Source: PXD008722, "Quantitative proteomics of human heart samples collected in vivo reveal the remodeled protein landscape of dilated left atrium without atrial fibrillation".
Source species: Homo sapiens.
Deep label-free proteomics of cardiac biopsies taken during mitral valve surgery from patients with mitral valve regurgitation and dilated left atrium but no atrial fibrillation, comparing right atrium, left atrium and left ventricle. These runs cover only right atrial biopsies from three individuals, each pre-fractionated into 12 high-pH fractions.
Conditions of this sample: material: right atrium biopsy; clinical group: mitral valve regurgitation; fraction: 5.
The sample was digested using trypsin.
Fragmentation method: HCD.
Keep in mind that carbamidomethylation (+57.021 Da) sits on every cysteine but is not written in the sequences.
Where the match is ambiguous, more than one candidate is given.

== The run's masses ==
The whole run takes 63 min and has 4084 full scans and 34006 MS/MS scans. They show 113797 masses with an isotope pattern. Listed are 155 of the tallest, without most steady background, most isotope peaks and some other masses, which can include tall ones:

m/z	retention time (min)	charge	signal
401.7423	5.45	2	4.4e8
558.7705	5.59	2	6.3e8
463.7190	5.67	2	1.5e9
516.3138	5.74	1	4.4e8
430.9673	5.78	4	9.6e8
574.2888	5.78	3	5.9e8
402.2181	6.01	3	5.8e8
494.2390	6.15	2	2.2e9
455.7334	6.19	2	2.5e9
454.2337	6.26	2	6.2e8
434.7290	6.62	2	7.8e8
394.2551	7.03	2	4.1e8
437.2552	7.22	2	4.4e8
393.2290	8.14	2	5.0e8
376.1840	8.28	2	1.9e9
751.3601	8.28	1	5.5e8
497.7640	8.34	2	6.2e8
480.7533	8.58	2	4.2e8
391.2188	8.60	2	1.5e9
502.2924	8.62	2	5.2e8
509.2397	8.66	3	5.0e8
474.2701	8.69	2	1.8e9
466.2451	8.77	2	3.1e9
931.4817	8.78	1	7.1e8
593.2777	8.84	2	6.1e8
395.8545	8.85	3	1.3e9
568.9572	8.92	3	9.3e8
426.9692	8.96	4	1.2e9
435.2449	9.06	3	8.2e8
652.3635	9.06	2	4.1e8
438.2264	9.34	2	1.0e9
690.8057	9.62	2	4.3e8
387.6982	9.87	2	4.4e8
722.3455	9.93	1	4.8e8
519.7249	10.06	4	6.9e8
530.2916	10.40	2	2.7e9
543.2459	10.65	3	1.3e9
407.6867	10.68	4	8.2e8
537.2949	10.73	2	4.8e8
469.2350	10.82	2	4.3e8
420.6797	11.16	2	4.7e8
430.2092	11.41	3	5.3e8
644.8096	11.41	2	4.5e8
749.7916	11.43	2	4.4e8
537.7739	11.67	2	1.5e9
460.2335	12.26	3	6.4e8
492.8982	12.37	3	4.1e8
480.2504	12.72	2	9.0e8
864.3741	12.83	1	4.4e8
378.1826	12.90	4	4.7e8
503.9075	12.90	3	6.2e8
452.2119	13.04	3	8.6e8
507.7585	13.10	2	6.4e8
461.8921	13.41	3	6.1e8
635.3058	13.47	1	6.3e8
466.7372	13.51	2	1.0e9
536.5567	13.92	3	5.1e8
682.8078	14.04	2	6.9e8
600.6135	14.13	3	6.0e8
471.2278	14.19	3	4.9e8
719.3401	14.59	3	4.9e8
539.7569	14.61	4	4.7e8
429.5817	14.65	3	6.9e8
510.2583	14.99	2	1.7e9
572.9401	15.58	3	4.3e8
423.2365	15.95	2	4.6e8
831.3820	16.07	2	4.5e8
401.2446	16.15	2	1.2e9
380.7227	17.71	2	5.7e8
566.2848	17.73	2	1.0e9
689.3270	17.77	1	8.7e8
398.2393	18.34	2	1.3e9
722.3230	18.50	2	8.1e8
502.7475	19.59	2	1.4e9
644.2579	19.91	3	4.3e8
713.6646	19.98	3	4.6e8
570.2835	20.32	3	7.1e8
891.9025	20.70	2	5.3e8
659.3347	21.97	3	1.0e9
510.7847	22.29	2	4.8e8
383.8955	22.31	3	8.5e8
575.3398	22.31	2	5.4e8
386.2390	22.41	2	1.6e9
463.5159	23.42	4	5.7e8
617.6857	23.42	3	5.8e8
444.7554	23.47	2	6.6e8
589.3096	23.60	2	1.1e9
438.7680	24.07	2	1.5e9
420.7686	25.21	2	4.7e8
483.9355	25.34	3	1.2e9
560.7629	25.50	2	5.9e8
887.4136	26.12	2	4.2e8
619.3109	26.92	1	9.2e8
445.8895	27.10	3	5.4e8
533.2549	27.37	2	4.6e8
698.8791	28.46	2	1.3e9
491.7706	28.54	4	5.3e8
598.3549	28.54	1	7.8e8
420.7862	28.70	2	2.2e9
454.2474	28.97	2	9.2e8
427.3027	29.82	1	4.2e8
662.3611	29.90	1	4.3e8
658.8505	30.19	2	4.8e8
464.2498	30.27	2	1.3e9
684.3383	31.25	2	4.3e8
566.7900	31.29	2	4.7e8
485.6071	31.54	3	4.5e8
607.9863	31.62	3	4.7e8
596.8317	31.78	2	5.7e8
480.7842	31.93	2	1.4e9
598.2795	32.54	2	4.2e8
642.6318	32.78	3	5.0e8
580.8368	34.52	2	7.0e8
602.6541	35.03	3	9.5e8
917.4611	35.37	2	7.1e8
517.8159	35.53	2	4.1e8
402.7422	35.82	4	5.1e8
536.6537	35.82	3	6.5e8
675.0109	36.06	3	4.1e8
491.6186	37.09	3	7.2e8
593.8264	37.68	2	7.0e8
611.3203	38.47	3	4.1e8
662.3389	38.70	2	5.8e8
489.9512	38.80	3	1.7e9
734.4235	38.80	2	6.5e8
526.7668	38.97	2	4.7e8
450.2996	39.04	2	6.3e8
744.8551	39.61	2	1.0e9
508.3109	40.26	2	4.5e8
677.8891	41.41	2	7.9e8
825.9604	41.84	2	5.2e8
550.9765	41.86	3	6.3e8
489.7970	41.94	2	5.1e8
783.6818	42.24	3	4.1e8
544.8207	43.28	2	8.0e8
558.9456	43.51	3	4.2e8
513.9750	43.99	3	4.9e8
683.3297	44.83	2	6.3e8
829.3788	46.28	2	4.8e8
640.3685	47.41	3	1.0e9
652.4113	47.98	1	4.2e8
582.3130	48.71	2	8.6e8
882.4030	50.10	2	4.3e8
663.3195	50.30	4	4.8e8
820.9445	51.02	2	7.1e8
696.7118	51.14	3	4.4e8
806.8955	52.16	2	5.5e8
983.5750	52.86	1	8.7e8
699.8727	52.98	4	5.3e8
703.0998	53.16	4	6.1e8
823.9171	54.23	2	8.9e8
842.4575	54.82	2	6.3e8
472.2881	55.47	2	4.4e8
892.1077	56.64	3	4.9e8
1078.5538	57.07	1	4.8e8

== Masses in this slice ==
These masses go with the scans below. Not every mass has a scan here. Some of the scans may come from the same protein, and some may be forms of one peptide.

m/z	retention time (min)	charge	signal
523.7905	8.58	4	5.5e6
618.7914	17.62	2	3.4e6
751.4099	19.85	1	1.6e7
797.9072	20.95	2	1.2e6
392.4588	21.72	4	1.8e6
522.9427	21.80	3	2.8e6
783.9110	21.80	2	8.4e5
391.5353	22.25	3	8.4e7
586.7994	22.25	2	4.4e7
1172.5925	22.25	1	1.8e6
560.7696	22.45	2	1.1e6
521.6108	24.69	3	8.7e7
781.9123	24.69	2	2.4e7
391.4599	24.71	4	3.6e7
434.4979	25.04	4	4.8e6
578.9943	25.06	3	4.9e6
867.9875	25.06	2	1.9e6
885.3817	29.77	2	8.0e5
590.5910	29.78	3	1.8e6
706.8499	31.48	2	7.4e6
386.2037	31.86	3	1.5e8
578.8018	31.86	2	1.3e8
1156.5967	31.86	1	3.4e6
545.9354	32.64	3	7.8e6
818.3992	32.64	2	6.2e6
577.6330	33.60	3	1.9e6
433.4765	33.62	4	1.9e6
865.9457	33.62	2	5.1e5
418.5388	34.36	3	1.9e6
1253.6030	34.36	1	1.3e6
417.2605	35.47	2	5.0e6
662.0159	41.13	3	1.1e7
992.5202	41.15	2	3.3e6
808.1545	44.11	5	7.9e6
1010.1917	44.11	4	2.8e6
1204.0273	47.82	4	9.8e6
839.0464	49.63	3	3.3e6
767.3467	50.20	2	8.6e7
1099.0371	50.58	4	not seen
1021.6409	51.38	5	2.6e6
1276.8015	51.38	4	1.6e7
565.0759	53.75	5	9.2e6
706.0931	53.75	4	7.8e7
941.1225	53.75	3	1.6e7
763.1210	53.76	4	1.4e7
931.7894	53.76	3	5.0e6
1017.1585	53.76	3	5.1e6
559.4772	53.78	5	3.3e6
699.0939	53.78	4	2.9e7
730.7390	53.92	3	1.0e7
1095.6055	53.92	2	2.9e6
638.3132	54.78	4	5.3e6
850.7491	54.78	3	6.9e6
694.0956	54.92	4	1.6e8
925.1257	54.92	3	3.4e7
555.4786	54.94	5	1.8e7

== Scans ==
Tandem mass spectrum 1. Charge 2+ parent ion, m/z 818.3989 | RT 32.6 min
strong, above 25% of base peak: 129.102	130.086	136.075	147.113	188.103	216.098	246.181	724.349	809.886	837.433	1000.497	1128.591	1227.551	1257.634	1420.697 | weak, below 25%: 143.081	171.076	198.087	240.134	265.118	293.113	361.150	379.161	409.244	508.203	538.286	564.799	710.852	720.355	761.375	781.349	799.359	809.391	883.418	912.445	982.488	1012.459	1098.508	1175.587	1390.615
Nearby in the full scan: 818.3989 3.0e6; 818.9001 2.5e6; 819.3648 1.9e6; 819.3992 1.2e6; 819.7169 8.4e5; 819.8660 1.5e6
Fragment ions:
- 147.113: y1
- 246.181: y2
- 409.244: y3
- 538.286: y4
- 724.349: y6
- 837.433: y7
- 1000.497: y8
- 1128.591: y9
- 564.799: y9^2
- 1257.634: y10
- 1420.697: y11
- 710.852: y11^2
- 761.375: y12^2
- 216.098: b2
- 379.161: b3
- 508.203: b4
- 799.359: b6
- 912.445: b7
- 1098.508: b9
- 1227.551: b10
- 1390.615: b11
- 129.102: y1-H2O
- 130.086: y1-NH3
- 982.488: y8-H2O
- 198.087: b2-H2O
- 361.150: b3-H2O
- 781.349: b6-H2O
- 188.103: a2
- 809.391: precursor-H2O^2
- 809.886: precursor-NH3^2
- 265.118: internal TY
- 293.113: internal YE
- 136.075: imm(Y)
Proposed peptides:
* NTYEKYLGEEYVK, almost certain
Source protein: Serotransferrin (TF, P02787)

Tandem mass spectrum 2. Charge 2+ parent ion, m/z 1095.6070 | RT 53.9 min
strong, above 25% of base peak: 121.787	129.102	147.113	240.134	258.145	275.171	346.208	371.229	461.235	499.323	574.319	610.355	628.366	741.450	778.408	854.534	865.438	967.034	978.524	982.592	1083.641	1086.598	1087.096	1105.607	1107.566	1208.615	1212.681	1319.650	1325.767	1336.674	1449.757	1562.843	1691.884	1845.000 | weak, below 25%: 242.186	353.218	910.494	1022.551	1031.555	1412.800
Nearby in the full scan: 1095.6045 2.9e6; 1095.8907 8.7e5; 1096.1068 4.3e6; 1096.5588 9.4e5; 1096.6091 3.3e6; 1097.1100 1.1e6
Fragment ions:
- 147.113: y1
- 275.171: y2
- 346.208: y3
- 461.235: y4
- 574.319: y5
- 778.408: y7
- 865.438: y8
- 978.524: y9
- 1107.566: y10
- 1208.615: y11
- 1336.674: y12
- 1449.757: y13
- 1562.843: y14
- 1691.884: y15
- 910.494: y16^2
- 967.034: y17^2
- 1031.555: y18^2
- 258.145: b2
- 371.229: b3
- 499.323: b4
- 628.366: b5
- 741.450: b6
- 854.534: b7
- 982.592: b8
- 1083.641: b9
- 1212.681: b10
- 1325.767: b11
- 1412.800: b12
- 1845.000: b16
- 1022.551: b18^2
- 129.102: y1-H2O
- 1319.650: y12-NH3
- 240.134: b2-H2O
- 353.218: b3-H2O
- 610.355: b5-H2O
- 1086.598: precursor-H2O^2
- 1087.096: precursor-NH3^2
- 242.186: internal LK
Proposed peptides:
* KELKELLQTELSGFLDAQK, almost certain
Source protein: Protein S100-A1 (S100A1, P23297)

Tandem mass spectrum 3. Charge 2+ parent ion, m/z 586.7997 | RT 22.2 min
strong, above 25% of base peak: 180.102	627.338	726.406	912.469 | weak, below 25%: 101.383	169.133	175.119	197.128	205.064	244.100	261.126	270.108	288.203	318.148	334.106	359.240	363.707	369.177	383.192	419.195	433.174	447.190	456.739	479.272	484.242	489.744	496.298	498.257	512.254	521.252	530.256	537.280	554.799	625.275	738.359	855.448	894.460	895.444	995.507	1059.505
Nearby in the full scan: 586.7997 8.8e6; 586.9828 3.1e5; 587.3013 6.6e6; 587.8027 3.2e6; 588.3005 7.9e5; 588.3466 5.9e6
Fragment ions:
- 175.119: y1
- 288.203: y2
- 359.240: y3
- 496.298: y4
- 627.338: y5
- 726.406: y6
- 363.707: y6^2
- 855.448: y7
- 912.469: y8
- 456.739: y8^2
- 1059.505: y9
- 530.256: y9^2
- 261.126: b2
- 318.148: b3
- 447.190: b4
- 479.272: y4-NH3
- 894.460: y8-H2O
- 895.444: y8-NH3
- 995.507: y9-CH4SO
- 498.257: y9-CH4SO^2
- 521.252: y9-H2O^2
- 197.128: b2-CH4SO
- 383.192: b4-CH4SO
- 419.195: a4
- 554.799: precursor-CH4SO^2
- 205.064: internal M(ox)G
- 334.106: internal M(ox)GE
- 433.174: internal M(ox)GEV
Proposed peptides:
* IM(ox)GEVMHALR, almost certain
Source protein: LIM domain-binding protein 3 (LDB3, O75112)

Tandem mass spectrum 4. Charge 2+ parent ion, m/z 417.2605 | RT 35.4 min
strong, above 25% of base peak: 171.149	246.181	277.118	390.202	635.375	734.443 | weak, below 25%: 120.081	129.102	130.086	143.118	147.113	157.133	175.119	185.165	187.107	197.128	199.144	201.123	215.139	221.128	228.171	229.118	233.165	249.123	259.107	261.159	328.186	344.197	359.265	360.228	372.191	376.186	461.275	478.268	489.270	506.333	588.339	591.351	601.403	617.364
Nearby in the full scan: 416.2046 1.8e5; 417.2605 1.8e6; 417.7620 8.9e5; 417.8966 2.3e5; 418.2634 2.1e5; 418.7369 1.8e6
Fragment ions:
- 147.113: y1
- 246.181: y2
- 359.265: y3
- 506.333: y4
- 635.375: y5
- 734.443: y6
- 199.144: b2
- 328.186: b3
- 588.339: b5
- 129.102: y1-H2O
- 130.086: y1-NH3
- 228.171: y2-H2O
- 617.364: y5-H2O
- 171.149: a2
- 201.123: internal VE-CO
- 229.118: internal VE
- 233.165: internal FL-CO
- 249.123: internal EF-CO
- 259.107: internal EF-H2O
- 261.159: internal FL
- 277.118: internal EF
- 360.228: internal FLV
- 372.191: internal EFL-H2O
- 376.186: internal VEF
- 390.202: internal EFL
- 489.270: internal VEFL
- 120.081: imm(F)
Proposed peptides:
* VVEFLVK, almost certain
Source protein: Cyclin-dependent kinase 4 inhibitor C (CDKN2C, P42773)

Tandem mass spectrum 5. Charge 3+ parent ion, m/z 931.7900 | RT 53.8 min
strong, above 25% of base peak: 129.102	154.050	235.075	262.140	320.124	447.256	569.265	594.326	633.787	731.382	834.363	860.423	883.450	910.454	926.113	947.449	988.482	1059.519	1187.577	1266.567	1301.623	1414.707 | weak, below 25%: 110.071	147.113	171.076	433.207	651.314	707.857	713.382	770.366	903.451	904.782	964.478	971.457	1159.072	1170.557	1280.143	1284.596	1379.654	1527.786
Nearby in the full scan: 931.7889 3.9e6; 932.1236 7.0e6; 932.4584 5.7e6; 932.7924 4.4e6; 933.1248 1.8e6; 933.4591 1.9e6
Fragment ions:
- 147.113: y1
- 262.140: y2
- 447.256: y4
- 594.326: y5
- 731.382: y6
- 860.423: y7
- 988.482: y8
- 1059.519: y9
- 1187.577: y10
- 1301.623: y11
- 651.314: y11^2
- 1414.707: y12
- 707.857: y12^2
- 1527.786: y13
- 1159.072: y19^2
- 1280.143: y22^2
- 235.075: b2
- 834.363: b8
- 947.449: b9
- 569.265: b10^2
- 1266.567: b11
- 633.787: b11^2
- 1379.654: b12
- 129.102: y1-H2O
- 971.457: y8-NH3
- 1170.557: y10-NH3
- 1284.596: y11-NH3
- 171.076: b2-CH4SO
- 770.366: b8-CH4SO
- 883.450: b9-CH4SO
- 910.454: precursor-CH4SO^3
- 926.113: precursor-NH3^3
- 320.124: internal W(kyn)E
- 433.207: internal IW(kyn)E
- 110.071: imm(H)
Proposed peptides:
* SM(ox)GGKEDLIW(kyn)ELLNQAQEHFGKDK, highly likely
Source protein: Serotransferrin (TF, P02787)

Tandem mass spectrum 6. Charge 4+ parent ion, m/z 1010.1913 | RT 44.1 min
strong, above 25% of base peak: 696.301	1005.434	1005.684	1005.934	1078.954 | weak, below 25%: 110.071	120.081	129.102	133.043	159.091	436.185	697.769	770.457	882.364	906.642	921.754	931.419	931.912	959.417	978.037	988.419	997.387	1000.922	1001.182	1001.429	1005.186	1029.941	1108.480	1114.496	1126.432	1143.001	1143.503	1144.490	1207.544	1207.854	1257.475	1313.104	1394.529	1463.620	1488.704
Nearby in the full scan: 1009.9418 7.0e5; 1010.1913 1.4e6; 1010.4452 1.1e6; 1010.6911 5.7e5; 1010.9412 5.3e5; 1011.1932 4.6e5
Fragment ions:
- 436.185: y3
- 696.301: y5
- 882.364: y7
- 997.387: y8
- 1126.432: y9
- 1257.475: y10
- 1394.529: y11
- 697.769: y11^2
- 1078.954: y18^2
- 1143.001: y19^2
- 1463.620: b12
- 129.102: y1-H2O
- 1143.503: b9-H2O
- 1144.490: b9-NH3
- 931.419: b15-H2O^2
- 931.912: b15-NH3^2
- 1313.104: b22-NH3^2
- 1005.186: precursor-H2O^4
- 1005.434: precursor-NH3^4
- 110.071: imm(H)
- 120.081: imm(F)
- 133.043: imm(C(cam))
- 159.091: imm(W)
- 1005.684: precursor-NH3^4 13C
- 1005.934: precursor-NH3^4 13C2
Proposed peptides:
* QTWHTTCFVCAACKKPFGNSLFHMEDGEPYCEK selected as M+2, highly likely
Source protein: LIM domain-binding protein 3 (LDB3, O75112)

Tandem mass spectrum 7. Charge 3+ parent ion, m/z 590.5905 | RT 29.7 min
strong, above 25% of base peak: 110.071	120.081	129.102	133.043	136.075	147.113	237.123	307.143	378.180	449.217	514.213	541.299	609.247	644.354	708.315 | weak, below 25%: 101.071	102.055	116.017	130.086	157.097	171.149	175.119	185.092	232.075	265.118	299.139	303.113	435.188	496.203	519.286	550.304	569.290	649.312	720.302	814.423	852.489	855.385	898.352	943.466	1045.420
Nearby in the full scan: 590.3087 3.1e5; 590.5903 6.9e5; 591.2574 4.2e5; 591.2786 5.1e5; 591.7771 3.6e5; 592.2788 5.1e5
Fragment ions:
- 147.113: y1
- 307.143: y2
- 378.180: y3
- 449.217: y4
- 609.247: y5
- 708.315: y6
- 855.385: y7
- 129.102: y1-H2O
- 130.086: y1-NH3
- 898.352: b7-NH3
- 1045.420: b8-NH3
- 101.071: a1
- 232.075: internal CA
- 303.113: internal CAA
- 110.071: imm(H)
- 120.081: imm(F)
- 133.043: imm(C(cam))
Proposed peptides:
* QTWHTTCFVCAACK, almost certain
Source protein: LIM domain-binding protein 3 (LDB3, O75112)

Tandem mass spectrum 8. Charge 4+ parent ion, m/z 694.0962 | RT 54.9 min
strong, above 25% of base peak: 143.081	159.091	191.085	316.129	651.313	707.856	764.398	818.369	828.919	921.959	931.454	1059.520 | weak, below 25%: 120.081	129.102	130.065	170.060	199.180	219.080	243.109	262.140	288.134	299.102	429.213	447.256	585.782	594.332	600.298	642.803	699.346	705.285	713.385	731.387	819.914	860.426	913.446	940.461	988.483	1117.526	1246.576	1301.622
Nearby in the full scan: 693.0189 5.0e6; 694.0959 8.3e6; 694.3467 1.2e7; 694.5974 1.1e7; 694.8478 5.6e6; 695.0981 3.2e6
Against scan 5, this peptide measures about 19.99 Da lighter. Shared peaks include that scan's y4, y6, y7, y8, y9, y11, y11^2 and y12^2. Shifted by that mass: that scan's b11 to 1246.576.
Fragment ions:
- 262.140: y2
- 447.256: y4
- 731.387: y6
- 860.426: y7
- 988.483: y8
- 1059.520: y9
- 1301.622: y11
- 651.313: y11^2
- 707.856: y12^2
- 764.398: y13^2
- 828.919: y14^2
- 921.959: y15^2
- 219.080: b2
- 705.285: b7
- 818.369: b8
- 931.454: b9
- 1117.526: b10
- 1246.576: b11
- 129.102: y1-H2O
- 585.782: y10-NH3^2
- 642.803: y11-NH3^2
- 699.346: y12-NH3^2
- 819.914: y14-H2O^2
- 913.446: b9-H2O
- 191.085: a2
- 243.109: internal NQ
- 288.134: internal WE-CO
- 316.129: internal WE
- 429.213: internal IWE
- 120.081: imm(F)
- 159.091: imm(W)
Proposed peptides:
* SMGGKEDLIWELLNQAQEHFGKDK, almost certain
Source protein: Serotransferrin (TF, P02787)

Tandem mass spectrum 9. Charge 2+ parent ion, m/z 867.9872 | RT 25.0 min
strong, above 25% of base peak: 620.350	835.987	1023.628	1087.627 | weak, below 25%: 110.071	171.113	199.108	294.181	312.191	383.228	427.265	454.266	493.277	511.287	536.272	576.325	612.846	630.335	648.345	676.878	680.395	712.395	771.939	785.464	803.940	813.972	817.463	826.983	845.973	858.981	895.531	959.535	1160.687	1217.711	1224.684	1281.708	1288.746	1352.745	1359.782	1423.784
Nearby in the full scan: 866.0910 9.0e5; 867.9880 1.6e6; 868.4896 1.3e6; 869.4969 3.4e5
Fragment ions:
- 1087.627: y9
- 1224.684: y10
- 612.846: y10^2
- 1281.708: y11
- 1352.745: y12
- 676.878: y12^2
- 1423.784: y13
- 712.395: y13^2
- 817.463: y15^2
- 199.108: b2
- 312.191: b3
- 383.228: b4
- 454.266: b5
- 511.287: b6
- 648.345: b7
- 1023.628: y9-CH4SO
- 1160.687: y10-CH4SO
- 1217.711: y11-CH4SO
- 1288.746: y12-CH4SO
- 1359.782: y13-CH4SO
- 680.395: y13-CH4SO^2
- 785.464: y15-CH4SO^2
- 294.181: b3-H2O
- 493.277: b6-H2O
- 630.335: b7-H2O
- 171.113: a2
- 620.350: a7
- 835.987: precursor-CH4SO^2
- 858.981: precursor-H2O^2
- 110.071: imm(H)
Proposed peptides:
* TPIAAGHPSM(ox)NLLLRK, highly likely
Source protein: Isocitrate dehydrogenase [NAD] subunit alpha, mitochondrial (IDH3A, P50213)

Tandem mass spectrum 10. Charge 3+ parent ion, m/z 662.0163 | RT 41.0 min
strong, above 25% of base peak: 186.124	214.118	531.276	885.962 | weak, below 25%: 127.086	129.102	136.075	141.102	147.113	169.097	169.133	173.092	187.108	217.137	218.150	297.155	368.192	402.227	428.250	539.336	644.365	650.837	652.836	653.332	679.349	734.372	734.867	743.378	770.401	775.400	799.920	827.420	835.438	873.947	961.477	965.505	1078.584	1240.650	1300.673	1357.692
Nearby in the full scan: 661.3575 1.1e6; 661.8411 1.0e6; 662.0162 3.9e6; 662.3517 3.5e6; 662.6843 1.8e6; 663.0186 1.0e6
Fragment ions:
- 147.113: y1
- 218.150: y2
- 531.276: y5
- 644.365: y6
- 775.400: y7
- 961.477: y8
- 1300.673: y12
- 650.837: y12^2
- 1357.692: y13
- 679.349: y13^2
- 743.378: y14^2
- 799.920: y15^2
- 835.438: y16^2
- 885.962: y17^2
- 214.118: b2
- 129.102: y1-H2O
- 734.372: y14-H2O^2
- 734.867: y14-NH3^2
- 297.155: b3-H2O
- 368.192: b4-H2O
- 186.124: a2
- 173.092: internal TA
Proposed peptides:
* NVTAIQGPGGKWMIPSEAK, almost certain
Source protein: Isocitrate dehydrogenase [NAD] subunit alpha, mitochondrial (IDH3A, P50213)

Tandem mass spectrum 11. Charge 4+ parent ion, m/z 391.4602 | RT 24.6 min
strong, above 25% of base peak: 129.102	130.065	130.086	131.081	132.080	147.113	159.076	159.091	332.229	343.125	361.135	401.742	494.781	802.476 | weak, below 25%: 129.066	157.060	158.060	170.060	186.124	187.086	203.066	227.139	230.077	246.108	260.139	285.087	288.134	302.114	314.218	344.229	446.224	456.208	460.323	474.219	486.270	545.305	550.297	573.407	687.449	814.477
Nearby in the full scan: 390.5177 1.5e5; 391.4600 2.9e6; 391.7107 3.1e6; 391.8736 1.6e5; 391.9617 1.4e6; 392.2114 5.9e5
Fragment ions:
- 147.113: y1
- 332.229: y3
- 460.323: y4
- 573.407: y5
- 687.449: y6
- 344.229: y6^2
- 802.476: y7
- 401.742: y7^2
- 494.781: y8^2
- 545.305: y9^2
- 159.076: b2
- 246.108: b3
- 361.135: b4
- 474.219: b5
- 129.102: y1-H2O
- 130.086: y1-NH3
- 314.218: y3-H2O
- 486.270: y8-NH3^2
- 343.125: b4-H2O
- 456.208: b5-H2O
- 131.081: a2
- 446.224: a5
- 186.124: internal KG
- 203.066: internal SD
- 230.077: internal DN
- 260.139: internal TW-CO
- 288.134: internal TW
- 302.114: internal WD
- 159.091: imm(W)
Proposed peptides:
* SASDLTWDNLKGKK, almost certain
Source protein: Serotransferrin (TF, P02787)

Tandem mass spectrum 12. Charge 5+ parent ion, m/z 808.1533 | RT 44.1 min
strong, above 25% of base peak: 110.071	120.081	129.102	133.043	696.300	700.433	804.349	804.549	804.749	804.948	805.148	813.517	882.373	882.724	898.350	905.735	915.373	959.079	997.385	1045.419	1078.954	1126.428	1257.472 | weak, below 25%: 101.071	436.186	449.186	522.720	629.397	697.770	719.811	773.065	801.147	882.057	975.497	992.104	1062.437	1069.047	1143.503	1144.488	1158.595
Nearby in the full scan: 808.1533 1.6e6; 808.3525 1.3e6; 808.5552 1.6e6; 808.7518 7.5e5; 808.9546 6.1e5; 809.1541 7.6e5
Fragment ions:
- 436.186: y3
- 696.300: y5
- 882.373: y7
- 997.385: y8
- 1126.428: y9
- 1257.472: y10
- 697.770: y11^2
- 1078.954: y18^2
- 882.057: y22^3
- 905.735: y23^3
- 959.079: y24^3
- 992.104: y25^3
- 915.373: b7
- 1062.437: b8
- 129.102: y1-H2O
- 898.350: b7-NH3
- 449.186: b7-H2O^2
- 1045.419: b8-NH3
- 522.720: b8-H2O^2
- 1143.503: b9-H2O
- 1144.488: b9-NH3
- 101.071: a1
- 804.349: precursor-H2O^5
- 804.549: precursor-NH3^5
- 110.071: imm(H)
- 120.081: imm(F)
- 133.043: imm(C(cam))
- 804.749: precursor-NH3^5 13C
- 804.948: precursor-NH3^5 13C2
- 805.148: precursor-NH3^5 13C3
Proposed peptides:
* QTWHTTCFVCAACKKPFGNSLFHMEDGEPYCEK selected as M+1, highly likely
Source protein: LIM domain-binding protein 3 (LDB3, O75112)

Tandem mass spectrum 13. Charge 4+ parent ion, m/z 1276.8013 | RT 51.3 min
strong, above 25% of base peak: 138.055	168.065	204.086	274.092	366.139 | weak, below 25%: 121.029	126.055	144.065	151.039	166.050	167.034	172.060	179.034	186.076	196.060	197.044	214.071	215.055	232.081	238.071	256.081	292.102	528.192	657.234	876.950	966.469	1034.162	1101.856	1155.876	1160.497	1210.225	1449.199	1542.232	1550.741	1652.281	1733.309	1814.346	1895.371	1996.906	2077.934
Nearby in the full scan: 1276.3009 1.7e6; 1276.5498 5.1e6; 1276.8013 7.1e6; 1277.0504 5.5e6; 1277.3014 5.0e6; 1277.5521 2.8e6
Fragment ions: no ion series assigned
Proposed peptides: unknown

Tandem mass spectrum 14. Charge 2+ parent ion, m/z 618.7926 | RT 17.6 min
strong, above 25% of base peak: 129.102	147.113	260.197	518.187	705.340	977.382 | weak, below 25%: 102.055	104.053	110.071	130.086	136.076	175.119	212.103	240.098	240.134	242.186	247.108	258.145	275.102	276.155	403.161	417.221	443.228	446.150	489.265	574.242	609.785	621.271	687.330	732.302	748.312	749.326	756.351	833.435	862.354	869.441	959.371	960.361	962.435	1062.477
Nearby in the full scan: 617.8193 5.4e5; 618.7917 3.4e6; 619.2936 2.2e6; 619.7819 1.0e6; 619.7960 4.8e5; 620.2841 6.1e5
Fragment ions:
- 147.113: y1
- 260.197: y2
- 489.265: y4
- 705.340: y6
- 833.435: y7
- 417.221: y7^2
- 275.102: b2
- 748.312: b6
- 862.354: b7
- 977.382: b8
- 129.102: y1-H2O
- 130.086: y1-NH3
- 242.186: y2-H2O
- 687.330: y6-H2O
- 959.371: b8-H2O
- 960.361: b8-NH3
- 247.108: a2
- 609.785: precursor-H2O^2
- 240.134: internal EK-H2O
- 258.145: internal EK
- 446.150: internal SEND
- 102.055: imm(E)
- 136.076: imm(Y)
Proposed peptides:
* (pyro)-QYEKSENDLK, almost certain
Source protein: 26S proteasome regulatory subunit 10B (PSMC6, P62333)

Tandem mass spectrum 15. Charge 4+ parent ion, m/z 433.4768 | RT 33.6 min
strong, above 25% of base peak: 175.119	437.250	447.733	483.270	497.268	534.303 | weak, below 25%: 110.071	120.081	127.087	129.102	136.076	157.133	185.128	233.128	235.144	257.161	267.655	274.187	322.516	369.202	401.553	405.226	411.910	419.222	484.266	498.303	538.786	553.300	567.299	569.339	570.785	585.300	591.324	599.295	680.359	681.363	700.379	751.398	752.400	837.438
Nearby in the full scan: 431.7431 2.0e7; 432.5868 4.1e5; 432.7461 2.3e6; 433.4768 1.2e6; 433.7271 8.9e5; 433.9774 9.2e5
Fragment ions:
- 175.119: y1
- 274.187: y2
- 437.250: y3
- 534.303: y4
- 267.655: y4^2
- 591.324: y5
- 498.303: b4
- 569.339: b5
- 700.379: b6
- 837.438: b7
- 419.222: b7^2
- 447.733: b8^2
- 497.268: b9^2
- 570.785: b10^2
- 599.295: b11^2
- 257.161: y2-NH3
- 127.087: b2-NH3^2
- 110.071: imm(H)
- 136.076: imm(Y)
Proposed peptides:
* IRIDAMHGVM(ox)GPYVR, almost certain
Source protein: Phosphoglucomutase-like protein 5 (PGM5, Q15124)

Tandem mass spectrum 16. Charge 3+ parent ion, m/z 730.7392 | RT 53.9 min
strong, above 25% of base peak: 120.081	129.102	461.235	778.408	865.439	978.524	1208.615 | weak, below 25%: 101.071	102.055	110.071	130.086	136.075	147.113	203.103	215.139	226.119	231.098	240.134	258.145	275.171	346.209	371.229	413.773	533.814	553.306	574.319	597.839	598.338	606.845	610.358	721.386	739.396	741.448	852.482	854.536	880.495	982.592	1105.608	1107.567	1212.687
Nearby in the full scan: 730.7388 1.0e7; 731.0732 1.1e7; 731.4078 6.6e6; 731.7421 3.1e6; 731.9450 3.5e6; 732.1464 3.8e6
The same neutral mass as scan 2, in a different charge state and at about the same time. Shared peaks include that scan's y3, y4, y5, y7, y8, y9, y10 and y11.
Fragment ions:
- 147.113: y1
- 275.171: y2
- 346.209: y3
- 461.235: y4
- 574.319: y5
- 721.386: y6
- 778.408: y7
- 865.439: y8
- 978.524: y9
- 1107.567: y10
- 1208.615: y11
- 258.145: b2
- 371.229: b3
- 741.448: b6
- 854.536: b7
- 982.592: b8
- 1212.687: b10
- 606.845: b10^2
- 129.102: y1-H2O
- 130.086: y1-NH3
- 240.134: b2-H2O
- 610.358: b5-H2O
- 533.814: b9-NH3^2
- 597.839: b10-H2O^2
- 598.338: b10-NH3^2
- 203.103: internal TE-CO
- 231.098: internal TE
- 101.071: imm(Q)
- 102.055: imm(E)
- 120.081: imm(F)
Proposed peptides:
* KELKELLQTELSGFLDAQK, almost certain
Source protein: Protein S100-A1 (S100A1, P23297)

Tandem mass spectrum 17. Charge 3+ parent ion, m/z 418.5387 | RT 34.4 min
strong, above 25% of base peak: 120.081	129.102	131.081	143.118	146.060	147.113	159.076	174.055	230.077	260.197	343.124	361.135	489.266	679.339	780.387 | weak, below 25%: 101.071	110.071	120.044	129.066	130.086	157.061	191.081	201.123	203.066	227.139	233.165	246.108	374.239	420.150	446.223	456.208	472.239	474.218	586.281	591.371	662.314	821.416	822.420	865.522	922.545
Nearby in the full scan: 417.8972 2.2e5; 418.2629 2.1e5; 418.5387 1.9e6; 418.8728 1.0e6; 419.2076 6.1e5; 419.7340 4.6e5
Compared with scan 11, the neutral mass is about 309.22 Da lighter. Recurring here: scan 11's b2, b3, b4, b5 and y1.
Fragment ions:
- 147.113: y1
- 260.197: y2
- 374.239: y3
- 489.266: y4
- 679.339: y5
- 780.387: y6
- 159.076: b2
- 246.108: b3
- 361.135: b4
- 474.218: b5
- 129.102: y1-H2O
- 130.086: y1-NH3
- 472.239: y4-NH3
- 662.314: y5-NH3
- 343.124: b4-H2O
- 456.208: b5-H2O
- 131.081: a2
- 446.223: a5
- 203.066: internal SD
- 230.077: internal DN
- 420.150: internal W(kyn)DN
Proposed peptides:
* SASDLTW(kyn)DNLK, highly likely
Source protein: Serotransferrin (TF, P02787)

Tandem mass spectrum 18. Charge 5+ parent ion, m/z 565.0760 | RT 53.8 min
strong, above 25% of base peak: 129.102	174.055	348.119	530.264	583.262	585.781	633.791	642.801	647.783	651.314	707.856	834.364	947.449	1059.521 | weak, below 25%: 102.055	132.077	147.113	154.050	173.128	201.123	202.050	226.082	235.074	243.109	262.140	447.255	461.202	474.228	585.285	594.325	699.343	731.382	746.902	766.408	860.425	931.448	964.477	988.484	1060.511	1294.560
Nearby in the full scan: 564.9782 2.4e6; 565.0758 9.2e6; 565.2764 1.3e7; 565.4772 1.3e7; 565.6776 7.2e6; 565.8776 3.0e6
Relative to scan 5, the neutral mass is about 28.00 Da heavier. Recurring here: scan 5's y4, y5, y6, y7, y8, y9, y11^2 and y12^2. Shifted by that mass, divided by the ion's charge: scan 5's b10^2 to 583.262, b11 to 1294.560, b11^2 to 647.783.
Fragment ions:
- 147.113: y1
- 262.140: y2
- 447.255: y4
- 594.325: y5
- 731.382: y6
- 860.425: y7
- 988.484: y8
- 1059.521: y9
- 530.264: y9^2
- 651.314: y11^2
- 707.856: y12^2
- 235.074: b2
- 834.364: b8
- 947.449: b9
- 474.228: b9^2
- 583.262: b10^2
- 1294.560: b11
- 647.783: b11^2
- 129.102: y1-H2O
- 585.285: y10-H2O^2
- 585.781: y10-NH3^2
- 642.801: y11-NH3^2
- 699.343: y12-NH3^2
- 243.109: internal NQ
- 348.119: internal W(diox)E
- 461.202: internal IW(diox)E
- 102.055: imm(E)
Proposed peptides:
* SM(ox)GGKEDLIW(diox)ELLNQAQEHFGKDK, highly likely
Source protein: Serotransferrin (TF, P02787)

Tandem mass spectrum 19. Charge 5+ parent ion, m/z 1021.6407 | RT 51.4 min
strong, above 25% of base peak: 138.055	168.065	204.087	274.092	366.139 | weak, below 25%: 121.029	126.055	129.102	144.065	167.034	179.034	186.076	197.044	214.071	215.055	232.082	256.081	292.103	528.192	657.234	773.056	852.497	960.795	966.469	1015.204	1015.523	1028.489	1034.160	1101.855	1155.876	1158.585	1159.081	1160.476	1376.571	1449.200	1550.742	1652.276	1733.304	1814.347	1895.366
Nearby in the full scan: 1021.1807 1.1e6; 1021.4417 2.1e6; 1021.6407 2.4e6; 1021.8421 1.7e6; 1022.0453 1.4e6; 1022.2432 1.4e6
Fragment ions: no ion series assigned
Proposed peptides: none found

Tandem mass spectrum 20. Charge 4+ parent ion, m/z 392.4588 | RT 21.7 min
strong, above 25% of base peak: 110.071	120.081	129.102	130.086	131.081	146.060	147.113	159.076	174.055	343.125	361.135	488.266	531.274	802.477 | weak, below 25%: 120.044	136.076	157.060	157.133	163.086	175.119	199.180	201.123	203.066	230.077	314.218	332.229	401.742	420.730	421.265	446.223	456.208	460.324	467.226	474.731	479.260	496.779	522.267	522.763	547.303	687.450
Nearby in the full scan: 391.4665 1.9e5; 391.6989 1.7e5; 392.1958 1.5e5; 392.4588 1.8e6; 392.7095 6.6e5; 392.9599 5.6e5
Relative to scan 11, the neutral mass is about 3.99 Da heavier. The peaks in common include that scan's b2, b4, y1, y3, y4, y6, y7 and y7^2. Moved by the same mass, divided by the ion's charge: scan 11's y8^2 to 496.779, y9^2 to 547.303.
Fragment ions:
- 147.113: y1
- 332.229: y3
- 460.324: y4
- 687.450: y6
- 802.477: y7
- 401.742: y7^2
- 496.779: y8^2
- 547.303: y9^2
- 159.076: b2
- 361.135: b4
- 129.102: y1-H2O
- 130.086: y1-NH3
- 314.218: y3-H2O
- 488.266: y8-NH3^2
- 343.125: b4-H2O
- 456.208: b5-H2O
- 131.081: a2
- 203.066: internal SD
- 230.077: internal DN
Proposed peptides:
* SASDLTW(kyn)DNLKGKK, highly likely
Source protein: Serotransferrin (TF, P02787)

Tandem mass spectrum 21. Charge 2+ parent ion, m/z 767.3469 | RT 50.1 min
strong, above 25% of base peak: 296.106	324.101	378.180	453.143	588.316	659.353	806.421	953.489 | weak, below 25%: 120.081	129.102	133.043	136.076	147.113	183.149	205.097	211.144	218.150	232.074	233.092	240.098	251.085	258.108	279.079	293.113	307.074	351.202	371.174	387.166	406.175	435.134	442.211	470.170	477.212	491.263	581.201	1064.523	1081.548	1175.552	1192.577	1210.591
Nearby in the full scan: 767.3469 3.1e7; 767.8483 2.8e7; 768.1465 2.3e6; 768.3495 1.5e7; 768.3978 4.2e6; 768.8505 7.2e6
Fragment ions:
- 147.113: y1
- 218.150: y2
- 378.180: y3
- 491.263: y4
- 588.316: y5
- 659.353: y6
- 806.421: y7
- 953.489: y8
- 1081.548: y9
- 1210.591: y10
- 324.101: b2
- 453.143: b3
- 581.201: b4
- 129.102: y1-H2O
- 1064.523: y9-NH3
- 1192.577: y10-H2O
- 435.134: b3-H2O
- 133.043: a1
- 296.106: a2
- 183.149: internal PL-CO
- 211.144: internal PL
- 232.074: internal CA
- 240.098: internal EQ-H2O
- 258.108: internal EQ
- 293.113: internal YE
- 371.174: internal PLC
- 442.211: internal APLC
- 120.081: imm(F)
- 136.076: imm(Y)
Proposed peptides:
* CYEQFFAPLCAK, almost certain
Source protein: LIM domain-binding protein 3 (LDB3, O75112)

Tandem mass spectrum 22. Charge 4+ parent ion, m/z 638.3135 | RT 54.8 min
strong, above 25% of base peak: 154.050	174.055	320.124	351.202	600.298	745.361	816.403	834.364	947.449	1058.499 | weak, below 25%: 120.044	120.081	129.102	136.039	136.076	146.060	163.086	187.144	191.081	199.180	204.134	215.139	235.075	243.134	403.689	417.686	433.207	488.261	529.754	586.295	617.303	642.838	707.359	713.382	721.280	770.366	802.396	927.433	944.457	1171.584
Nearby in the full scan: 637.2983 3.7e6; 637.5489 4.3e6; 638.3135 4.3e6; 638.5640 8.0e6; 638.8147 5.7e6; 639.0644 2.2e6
Compared with scan 5, this peptide measures about 243.12 Da lighter. Recurring here: that scan's b2, b8 and b9. Shifted by that mass: that scan's y4 to 204.134 (y2 here), y5 to 351.202 (y3 here), y6 to 488.261 (y4 here), y7 to 617.303 (y5 here), y8 to 745.361 (y6 here).
Fragment ions:
- 204.134: y2
- 351.202: y3
- 488.261: y4
- 617.303: y5
- 745.361: y6
- 816.403: y7
- 944.457: y8
- 1058.499: y9
- 529.754: y9^2
- 1171.584: y10
- 586.295: y10^2
- 642.838: y11^2
- 707.359: y12^2
- 802.396: y13^2
- 235.075: b2
- 721.280: b7
- 834.364: b8
- 417.686: b8^2
- 947.449: b9
- 129.102: y1-H2O
- 927.433: y8-NH3
- 770.366: b8-CH4SO
- 215.139: internal EL-CO
- 243.134: internal EL
- 320.124: internal W(kyn)E
- 433.207: internal IW(kyn)E
- 120.081: imm(F)
Proposed peptides:
* SM(ox)GGKEDLIW(kyn)ELLNQAQEHFGK, highly likely
Source protein: Serotransferrin (TF, P02787)

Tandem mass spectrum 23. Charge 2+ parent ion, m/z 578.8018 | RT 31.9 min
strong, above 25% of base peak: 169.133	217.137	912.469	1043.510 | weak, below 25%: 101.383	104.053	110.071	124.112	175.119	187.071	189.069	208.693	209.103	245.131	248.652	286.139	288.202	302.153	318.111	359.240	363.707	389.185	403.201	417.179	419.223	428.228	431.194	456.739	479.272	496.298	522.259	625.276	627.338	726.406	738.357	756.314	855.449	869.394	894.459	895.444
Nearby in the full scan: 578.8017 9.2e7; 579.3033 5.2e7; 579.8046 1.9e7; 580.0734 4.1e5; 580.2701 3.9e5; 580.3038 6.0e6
Relative to scan 3, the neutral mass is about 16.00 Da lighter. The peaks in common include scan 3's y3, y4, y5, y6, y6^2, y7, y8 and y8^2. Shifted by that mass, divided by the ion's charge: that scan's b2 to 245.131, b3 to 302.153, b4 to 431.194, y9 to 1043.510, y9^2 to 522.259.
Fragment ions:
- 175.119: y1
- 288.202: y2
- 359.240: y3
- 496.298: y4
- 627.338: y5
- 726.406: y6
- 363.707: y6^2
- 855.449: y7
- 428.228: y7^2
- 912.469: y8
- 456.739: y8^2
- 1043.510: y9
- 522.259: y9^2
- 245.131: b2
- 302.153: b3
- 431.194: b4
- 869.394: b8
- 479.272: y4-NH3
- 419.223: y7-H2O^2
- 894.459: y8-H2O
- 895.444: y8-NH3
- 217.137: a2
- 403.201: a4
- 187.071: internal GE
- 189.069: internal MG
- 209.103: internal HA
- 286.139: internal GEV
- 318.111: internal MGE
- 417.179: internal MGEV
- 104.053: imm(M)
- 110.071: imm(H)
Proposed peptides:
* IMGEVMHALR, almost certain
Source protein: LIM domain-binding protein 3 (LDB3, O75112)

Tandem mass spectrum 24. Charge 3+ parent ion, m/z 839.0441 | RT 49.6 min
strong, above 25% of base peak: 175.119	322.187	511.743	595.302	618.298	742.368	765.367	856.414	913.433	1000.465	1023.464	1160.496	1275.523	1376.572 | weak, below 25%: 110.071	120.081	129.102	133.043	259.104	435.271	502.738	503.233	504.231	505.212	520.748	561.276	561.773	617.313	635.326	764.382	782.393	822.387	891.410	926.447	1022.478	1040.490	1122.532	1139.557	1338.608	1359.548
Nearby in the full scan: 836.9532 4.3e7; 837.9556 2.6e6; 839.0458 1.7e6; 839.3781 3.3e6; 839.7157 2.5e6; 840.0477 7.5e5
Fragment ions:
- 175.119: y1
- 322.187: y2
- 435.271: y3
- 595.302: y4
- 742.368: y5
- 856.414: y6
- 913.433: y7
- 1000.465: y8
- 1160.496: y9
- 1275.523: y10
- 1376.572: y11
- 635.326: b5
- 782.393: b6
- 926.447: b8
- 1040.490: b9
- 520.748: b9^2
- 1139.557: b10
- 1359.548: y11-NH3
- 504.231: b4-H2O
- 505.212: b4-NH3
- 617.313: b5-H2O
- 618.298: b5-NH3
- 764.382: b6-H2O
- 765.367: b6-NH3
- 822.387: b7-NH3
- 1022.478: b9-H2O
- 1023.464: b9-NH3
- 511.743: b9-H2O^2
- 1122.532: b10-NH3
- 561.276: b10-H2O^2
- 561.773: b10-NH3^2
- 1338.608: b12-NH3
- 259.104: internal GSN
- 110.071: imm(H)
- 120.081: imm(F)
- 133.043: imm(C(cam))
Proposed peptides:
* QQQHLFGSNVTDCSGNFCLFR, almost certain
Source protein: Serotransferrin (TF, P02787)

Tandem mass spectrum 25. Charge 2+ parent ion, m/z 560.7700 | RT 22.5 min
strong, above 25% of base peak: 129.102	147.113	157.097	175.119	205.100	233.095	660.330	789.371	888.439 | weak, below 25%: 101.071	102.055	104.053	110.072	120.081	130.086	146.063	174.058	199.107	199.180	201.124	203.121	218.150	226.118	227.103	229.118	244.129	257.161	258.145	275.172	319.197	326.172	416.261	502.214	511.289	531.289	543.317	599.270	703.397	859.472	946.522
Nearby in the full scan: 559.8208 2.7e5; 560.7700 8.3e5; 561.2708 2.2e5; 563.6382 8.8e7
Fragment ions:
- 175.119: y1
- 416.261: y3
- 531.289: y4
- 660.330: y5
- 789.371: y6
- 888.439: y7
- 233.095: b2
- 205.100: a2
- 201.124: internal VE-CO
- 229.118: internal VE
- 101.071: imm(Q)
- 102.055: imm(E)
- 104.053: imm(M)
Proposed peptides:
* TMVEEDLQR, almost certain
Source protein: Golgin subfamily A member 3 (GOLGA3, Q08378)

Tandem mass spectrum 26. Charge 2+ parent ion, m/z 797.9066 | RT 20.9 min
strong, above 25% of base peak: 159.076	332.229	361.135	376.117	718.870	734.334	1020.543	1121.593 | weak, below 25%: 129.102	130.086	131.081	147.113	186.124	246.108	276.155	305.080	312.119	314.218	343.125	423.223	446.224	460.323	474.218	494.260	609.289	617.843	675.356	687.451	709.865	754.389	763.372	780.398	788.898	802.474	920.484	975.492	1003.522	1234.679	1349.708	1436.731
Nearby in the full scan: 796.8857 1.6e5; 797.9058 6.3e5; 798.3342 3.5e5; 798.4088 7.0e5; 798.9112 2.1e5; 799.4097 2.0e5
Compared with scan 11, this peptide measures about 31.99 Da heavier. Recurring here: that scan's b3, b4, b5, y1, y3, y4, y6 and y7.
Fragment ions:
- 147.113: y1
- 332.229: y3
- 460.323: y4
- 687.451: y6
- 802.474: y7
- 1020.543: y8
- 1121.593: y9
- 1234.679: y10
- 617.843: y10^2
- 1349.708: y11
- 675.356: y11^2
- 1436.731: y12
- 718.870: y12^2
- 754.389: y13^2
- 159.076: b2
- 246.108: b3
- 361.135: b4
- 474.218: b5
- 129.102: y1-H2O
- 130.086: y1-NH3
- 314.218: y3-H2O
- 1003.522: y8-NH3
- 709.865: y12-H2O^2
- 343.125: b4-H2O
- 131.081: a2
- 446.224: a5
- 788.898: precursor-H2O^2
- 186.124: internal KG
Proposed peptides:
* SASDLTW(diox)DNLKGKK, highly likely
Source protein: Serotransferrin (TF, P02787)

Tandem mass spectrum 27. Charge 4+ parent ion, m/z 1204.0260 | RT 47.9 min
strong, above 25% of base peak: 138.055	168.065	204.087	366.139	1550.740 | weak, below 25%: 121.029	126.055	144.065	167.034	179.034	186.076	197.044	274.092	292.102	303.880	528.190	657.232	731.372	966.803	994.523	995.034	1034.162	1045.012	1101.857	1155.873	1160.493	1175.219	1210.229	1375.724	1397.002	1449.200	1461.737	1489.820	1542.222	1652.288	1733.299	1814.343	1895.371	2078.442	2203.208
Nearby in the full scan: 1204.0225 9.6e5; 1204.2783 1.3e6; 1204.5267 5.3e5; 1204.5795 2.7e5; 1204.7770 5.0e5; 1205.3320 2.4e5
Fragment ions: no ion series assigned
Proposed peptides: no confident match

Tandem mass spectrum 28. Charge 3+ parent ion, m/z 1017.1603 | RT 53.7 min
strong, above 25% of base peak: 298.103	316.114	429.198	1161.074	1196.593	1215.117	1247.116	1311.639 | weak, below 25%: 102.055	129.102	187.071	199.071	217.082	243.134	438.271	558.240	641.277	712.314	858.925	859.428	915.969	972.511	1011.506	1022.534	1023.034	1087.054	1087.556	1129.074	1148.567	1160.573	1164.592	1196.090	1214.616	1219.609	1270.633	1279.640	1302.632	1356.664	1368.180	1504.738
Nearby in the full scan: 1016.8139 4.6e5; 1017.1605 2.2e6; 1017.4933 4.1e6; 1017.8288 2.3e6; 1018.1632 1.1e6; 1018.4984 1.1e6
Fragment ions:
- 438.271: y3
- 1011.506: y9
- 1148.567: y10
- 1219.609: y11
- 1356.664: y12
- 858.925: y15^2
- 1022.534: y18^2
- 1087.054: y19^2
- 1160.573: y20^2
- 1196.090: y21^2
- 187.071: b2
- 316.114: b3
- 429.198: b4
- 558.240: b5
- 129.102: y1-H2O
- 1302.632: y23-NH3^2
- 298.103: b3-H2O
- 641.277: b6-H2O
- 712.314: b7-H2O
- 199.071: internal SE-H2O
- 217.082: internal SE
- 243.134: internal EL
- 102.055: imm(E)
- 859.428: y15^2 13C
- 1023.034: y18^2 13C
- 1087.556: y19^2 13C
- 1161.074: y20^2 13C
Proposed peptides:
* (ac)-GSELETAM(ox)ETLINVFHAHSGKEGDKYK, almost certain
Source protein: Protein S100-A1 (S100A1, P23297)

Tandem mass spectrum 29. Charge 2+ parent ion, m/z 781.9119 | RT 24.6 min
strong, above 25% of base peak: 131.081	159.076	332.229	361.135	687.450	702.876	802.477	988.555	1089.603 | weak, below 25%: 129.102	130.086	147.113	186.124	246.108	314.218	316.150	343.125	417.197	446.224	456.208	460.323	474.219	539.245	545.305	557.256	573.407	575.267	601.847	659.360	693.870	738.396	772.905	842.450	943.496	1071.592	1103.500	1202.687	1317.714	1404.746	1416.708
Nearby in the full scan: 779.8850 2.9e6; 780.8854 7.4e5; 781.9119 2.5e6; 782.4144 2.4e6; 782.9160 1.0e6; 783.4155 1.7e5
Same neutral mass as scan 11, at another charge and at about the same time. Shared peaks include that scan's b5, y1, y3, y4, y5, y6, y7 and y9^2.
Fragment ions:
- 147.113: y1
- 332.229: y3
- 460.323: y4
- 573.407: y5
- 687.450: y6
- 802.477: y7
- 988.555: y8
- 1089.603: y9
- 545.305: y9^2
- 1202.687: y10
- 601.847: y10^2
- 1317.714: y11
- 659.360: y11^2
- 1404.746: y12
- 702.876: y12^2
- 738.396: y13^2
- 159.076: b2
- 246.108: b3
- 361.135: b4
- 474.219: b5
- 575.267: b6
- 1103.500: b10
- 1416.708: b13
- 129.102: y1-H2O
- 130.086: y1-NH3
- 314.218: y3-H2O
- 1071.592: y9-H2O
- 693.870: y12-H2O^2
- 343.125: b4-H2O
- 456.208: b5-H2O
- 557.256: b6-H2O
- 131.081: a2
- 446.224: a5
- 772.905: precursor-H2O^2
- 186.124: internal KG
- 316.150: internal SDL
- 417.197: internal SDLT
Proposed peptides:
* SASDLTWDNLKGKK, almost certain
Source protein: Serotransferrin (TF, P02787)

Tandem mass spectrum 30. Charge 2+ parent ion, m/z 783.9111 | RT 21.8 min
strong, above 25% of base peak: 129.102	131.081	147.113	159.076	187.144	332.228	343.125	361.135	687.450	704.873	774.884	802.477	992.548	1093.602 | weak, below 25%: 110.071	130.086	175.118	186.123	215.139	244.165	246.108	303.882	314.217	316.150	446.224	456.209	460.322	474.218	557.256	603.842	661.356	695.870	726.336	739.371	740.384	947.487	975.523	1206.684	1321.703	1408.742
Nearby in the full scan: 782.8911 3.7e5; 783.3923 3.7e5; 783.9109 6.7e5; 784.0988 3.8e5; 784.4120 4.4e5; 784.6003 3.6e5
The same neutral mass as scan 20, at another charge and at about the same time. The peaks in common include that scan's b2, b4, y1, y3, y4, y6 and y7.
Fragment ions:
- 147.113: y1
- 332.228: y3
- 460.322: y4
- 687.450: y6
- 802.477: y7
- 992.548: y8
- 1093.602: y9
- 1206.684: y10
- 603.842: y10^2
- 1321.703: y11
- 661.356: y11^2
- 1408.742: y12
- 704.873: y12^2
- 159.076: b2
- 246.108: b3
- 361.135: b4
- 474.218: b5
- 129.102: y1-H2O
- 130.086: y1-NH3
- 314.217: y3-H2O
- 975.523: y8-NH3
- 695.870: y12-H2O^2
- 343.125: b4-H2O
- 456.209: b5-H2O
- 557.256: b6-H2O
- 131.081: a2
- 446.224: a5
- 186.123: internal KG
- 187.144: internal LT-CO
- 215.139: internal LT
- 316.150: internal SDL
Proposed peptides:
* SASDLTW(kyn)DNLKGKK, highly likely
Source protein: Serotransferrin (TF, P02787)

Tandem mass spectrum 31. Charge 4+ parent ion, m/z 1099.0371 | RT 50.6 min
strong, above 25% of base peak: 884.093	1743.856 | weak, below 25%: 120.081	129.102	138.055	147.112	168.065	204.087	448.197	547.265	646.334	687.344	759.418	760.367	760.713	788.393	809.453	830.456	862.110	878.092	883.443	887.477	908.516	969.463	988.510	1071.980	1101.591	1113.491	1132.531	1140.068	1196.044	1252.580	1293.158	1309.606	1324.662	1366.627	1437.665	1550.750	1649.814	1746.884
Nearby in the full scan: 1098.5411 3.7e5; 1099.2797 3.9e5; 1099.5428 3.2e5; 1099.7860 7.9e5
Fragment ions: no ion series assigned
Proposed peptides: no peptide assigned
Part of the spectrum fits: YFHVVIAGPQDSPFEGGTFK/2 at m/z 1098.54, with y1 147.112, b3 448.197, b4 547.265, b5 646.334, b6 759.418, b7 830.456, b8 887.477, y9 969.463, y12 1309.606, y13 1366.627, y14 1437.665, y15 1550.750, y16 1649.814

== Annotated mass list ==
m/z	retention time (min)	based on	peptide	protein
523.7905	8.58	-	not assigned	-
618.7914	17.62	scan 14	(pyro)-QYEKSENDLK	PSMC6
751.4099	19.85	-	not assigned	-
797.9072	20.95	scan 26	SASDLTW(diox)DNLKGKK	TF
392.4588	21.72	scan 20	SASDLTW(kyn)DNLKGKK	TF
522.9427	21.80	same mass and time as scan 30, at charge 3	SASDLTW(kyn)DNLKGKK	TF
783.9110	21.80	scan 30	SASDLTW(kyn)DNLKGKK	TF
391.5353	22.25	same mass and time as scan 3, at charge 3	IM(ox)GEVMHALR	LDB3
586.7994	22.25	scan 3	IM(ox)GEVMHALR	LDB3
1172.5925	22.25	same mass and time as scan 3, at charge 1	IM(ox)GEVMHALR	LDB3
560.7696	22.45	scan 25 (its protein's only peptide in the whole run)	TMVEEDLQR	GOLGA3 (rests on one peptide)
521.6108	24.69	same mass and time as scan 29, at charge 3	SASDLTWDNLKGKK	TF
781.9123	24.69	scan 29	SASDLTWDNLKGKK	TF
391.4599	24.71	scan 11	SASDLTWDNLKGKK	TF
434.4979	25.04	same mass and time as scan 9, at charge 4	TPIAAGHPSM(ox)NLLLRK	IDH3A
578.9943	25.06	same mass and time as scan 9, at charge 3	TPIAAGHPSM(ox)NLLLRK	IDH3A
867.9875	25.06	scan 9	TPIAAGHPSM(ox)NLLLRK	IDH3A
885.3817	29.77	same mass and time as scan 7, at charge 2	QTWHTTCFVCAACK	LDB3
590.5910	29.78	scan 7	QTWHTTCFVCAACK	LDB3
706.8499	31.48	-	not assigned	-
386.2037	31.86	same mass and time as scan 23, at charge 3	IMGEVMHALR	LDB3
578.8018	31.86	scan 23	IMGEVMHALR	LDB3
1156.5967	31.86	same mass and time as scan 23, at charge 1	IMGEVMHALR	LDB3
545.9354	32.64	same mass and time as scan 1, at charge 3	NTYEKYLGEEYVK	TF
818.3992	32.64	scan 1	NTYEKYLGEEYVK	TF
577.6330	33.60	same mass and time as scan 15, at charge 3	IRIDAMHGVM(ox)GPYVR	PGM5
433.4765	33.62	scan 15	IRIDAMHGVM(ox)GPYVR	PGM5
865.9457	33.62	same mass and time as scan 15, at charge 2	IRIDAMHGVM(ox)GPYVR	PGM5
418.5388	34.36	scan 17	SASDLTW(kyn)DNLK	TF
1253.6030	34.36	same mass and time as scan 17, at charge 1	SASDLTW(kyn)DNLK	TF
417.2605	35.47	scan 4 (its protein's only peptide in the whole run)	VVEFLVK	CDKN2C (rests on one peptide)
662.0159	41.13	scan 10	NVTAIQGPGGKWMIPSEAK	IDH3A
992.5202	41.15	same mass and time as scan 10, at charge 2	NVTAIQGPGGKWMIPSEAK	IDH3A
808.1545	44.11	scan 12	QTWHTTCFVCAACKKPFGNSLFHMEDGEPYCEK selected as M+1	LDB3
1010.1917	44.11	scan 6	QTWHTTCFVCAACKKPFGNSLFHMEDGEPYCEK selected as M+2	LDB3
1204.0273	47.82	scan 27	not assigned	-
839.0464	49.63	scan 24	QQQHLFGSNVTDCSGNFCLFR	TF
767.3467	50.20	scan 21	CYEQFFAPLCAK	LDB3
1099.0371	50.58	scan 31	not assigned	-
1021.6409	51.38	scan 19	not assigned	-
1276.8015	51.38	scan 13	not assigned	-
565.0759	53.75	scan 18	SM(ox)GGKEDLIW(diox)ELLNQAQEHFGKDK	TF
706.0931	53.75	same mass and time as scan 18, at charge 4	SM(ox)GGKEDLIW(diox)ELLNQAQEHFGKDK	TF
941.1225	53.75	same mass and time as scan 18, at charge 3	SM(ox)GGKEDLIW(diox)ELLNQAQEHFGKDK	TF
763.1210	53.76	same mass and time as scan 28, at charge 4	(ac)-GSELETAM(ox)ETLINVFHAHSGKEGDKYK	S100A1
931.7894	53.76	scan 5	SM(ox)GGKEDLIW(kyn)ELLNQAQEHFGKDK	TF
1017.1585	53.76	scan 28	(ac)-GSELETAM(ox)ETLINVFHAHSGKEGDKYK	S100A1
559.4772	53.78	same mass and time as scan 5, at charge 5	SM(ox)GGKEDLIW(kyn)ELLNQAQEHFGKDK	TF
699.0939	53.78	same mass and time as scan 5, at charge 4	SM(ox)GGKEDLIW(kyn)ELLNQAQEHFGKDK	TF
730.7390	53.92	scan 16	KELKELLQTELSGFLDAQK	S100A1
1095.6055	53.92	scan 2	KELKELLQTELSGFLDAQK	S100A1
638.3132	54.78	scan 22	SM(ox)GGKEDLIW(kyn)ELLNQAQEHFGK	TF
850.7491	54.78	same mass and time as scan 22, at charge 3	SM(ox)GGKEDLIW(kyn)ELLNQAQEHFGK	TF
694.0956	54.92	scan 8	SMGGKEDLIWELLNQAQEHFGKDK	TF
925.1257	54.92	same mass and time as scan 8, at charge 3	SMGGKEDLIWELLNQAQEHFGKDK	TF
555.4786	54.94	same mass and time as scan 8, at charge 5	SMGGKEDLIWELLNQAQEHFGKDK	TF

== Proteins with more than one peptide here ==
- Scans 1, 5, 8, 11, 17, 18, 20, 22, 24, 26, 29 and 30: 6 peptides of Serotransferrin (TF, P02787). These scans cover residues 274-297, 454-467, 622-642 and 664-676 of its 698 residues.
- Scans 2, 16 and 28: 2 peptides of Protein S100-A1 (S100A1, P23297). These scans cover residues 2-28 and 32-50 of its 94 residues.
- Scans 3, 6, 7, 12, 21 and 23: 4 peptides of LIM domain-binding protein 3 (LDB3, O75112). These scans cover residues 601-612 and 617-659 of its 727 residues.
- Scans 9 and 10: 2 peptides of Isocitrate dehydrogenase [NAD] subunit alpha, mitochondrial (IDH3A, P50213). These scans cover residues 67-85 and 101-116 of its 366 residues.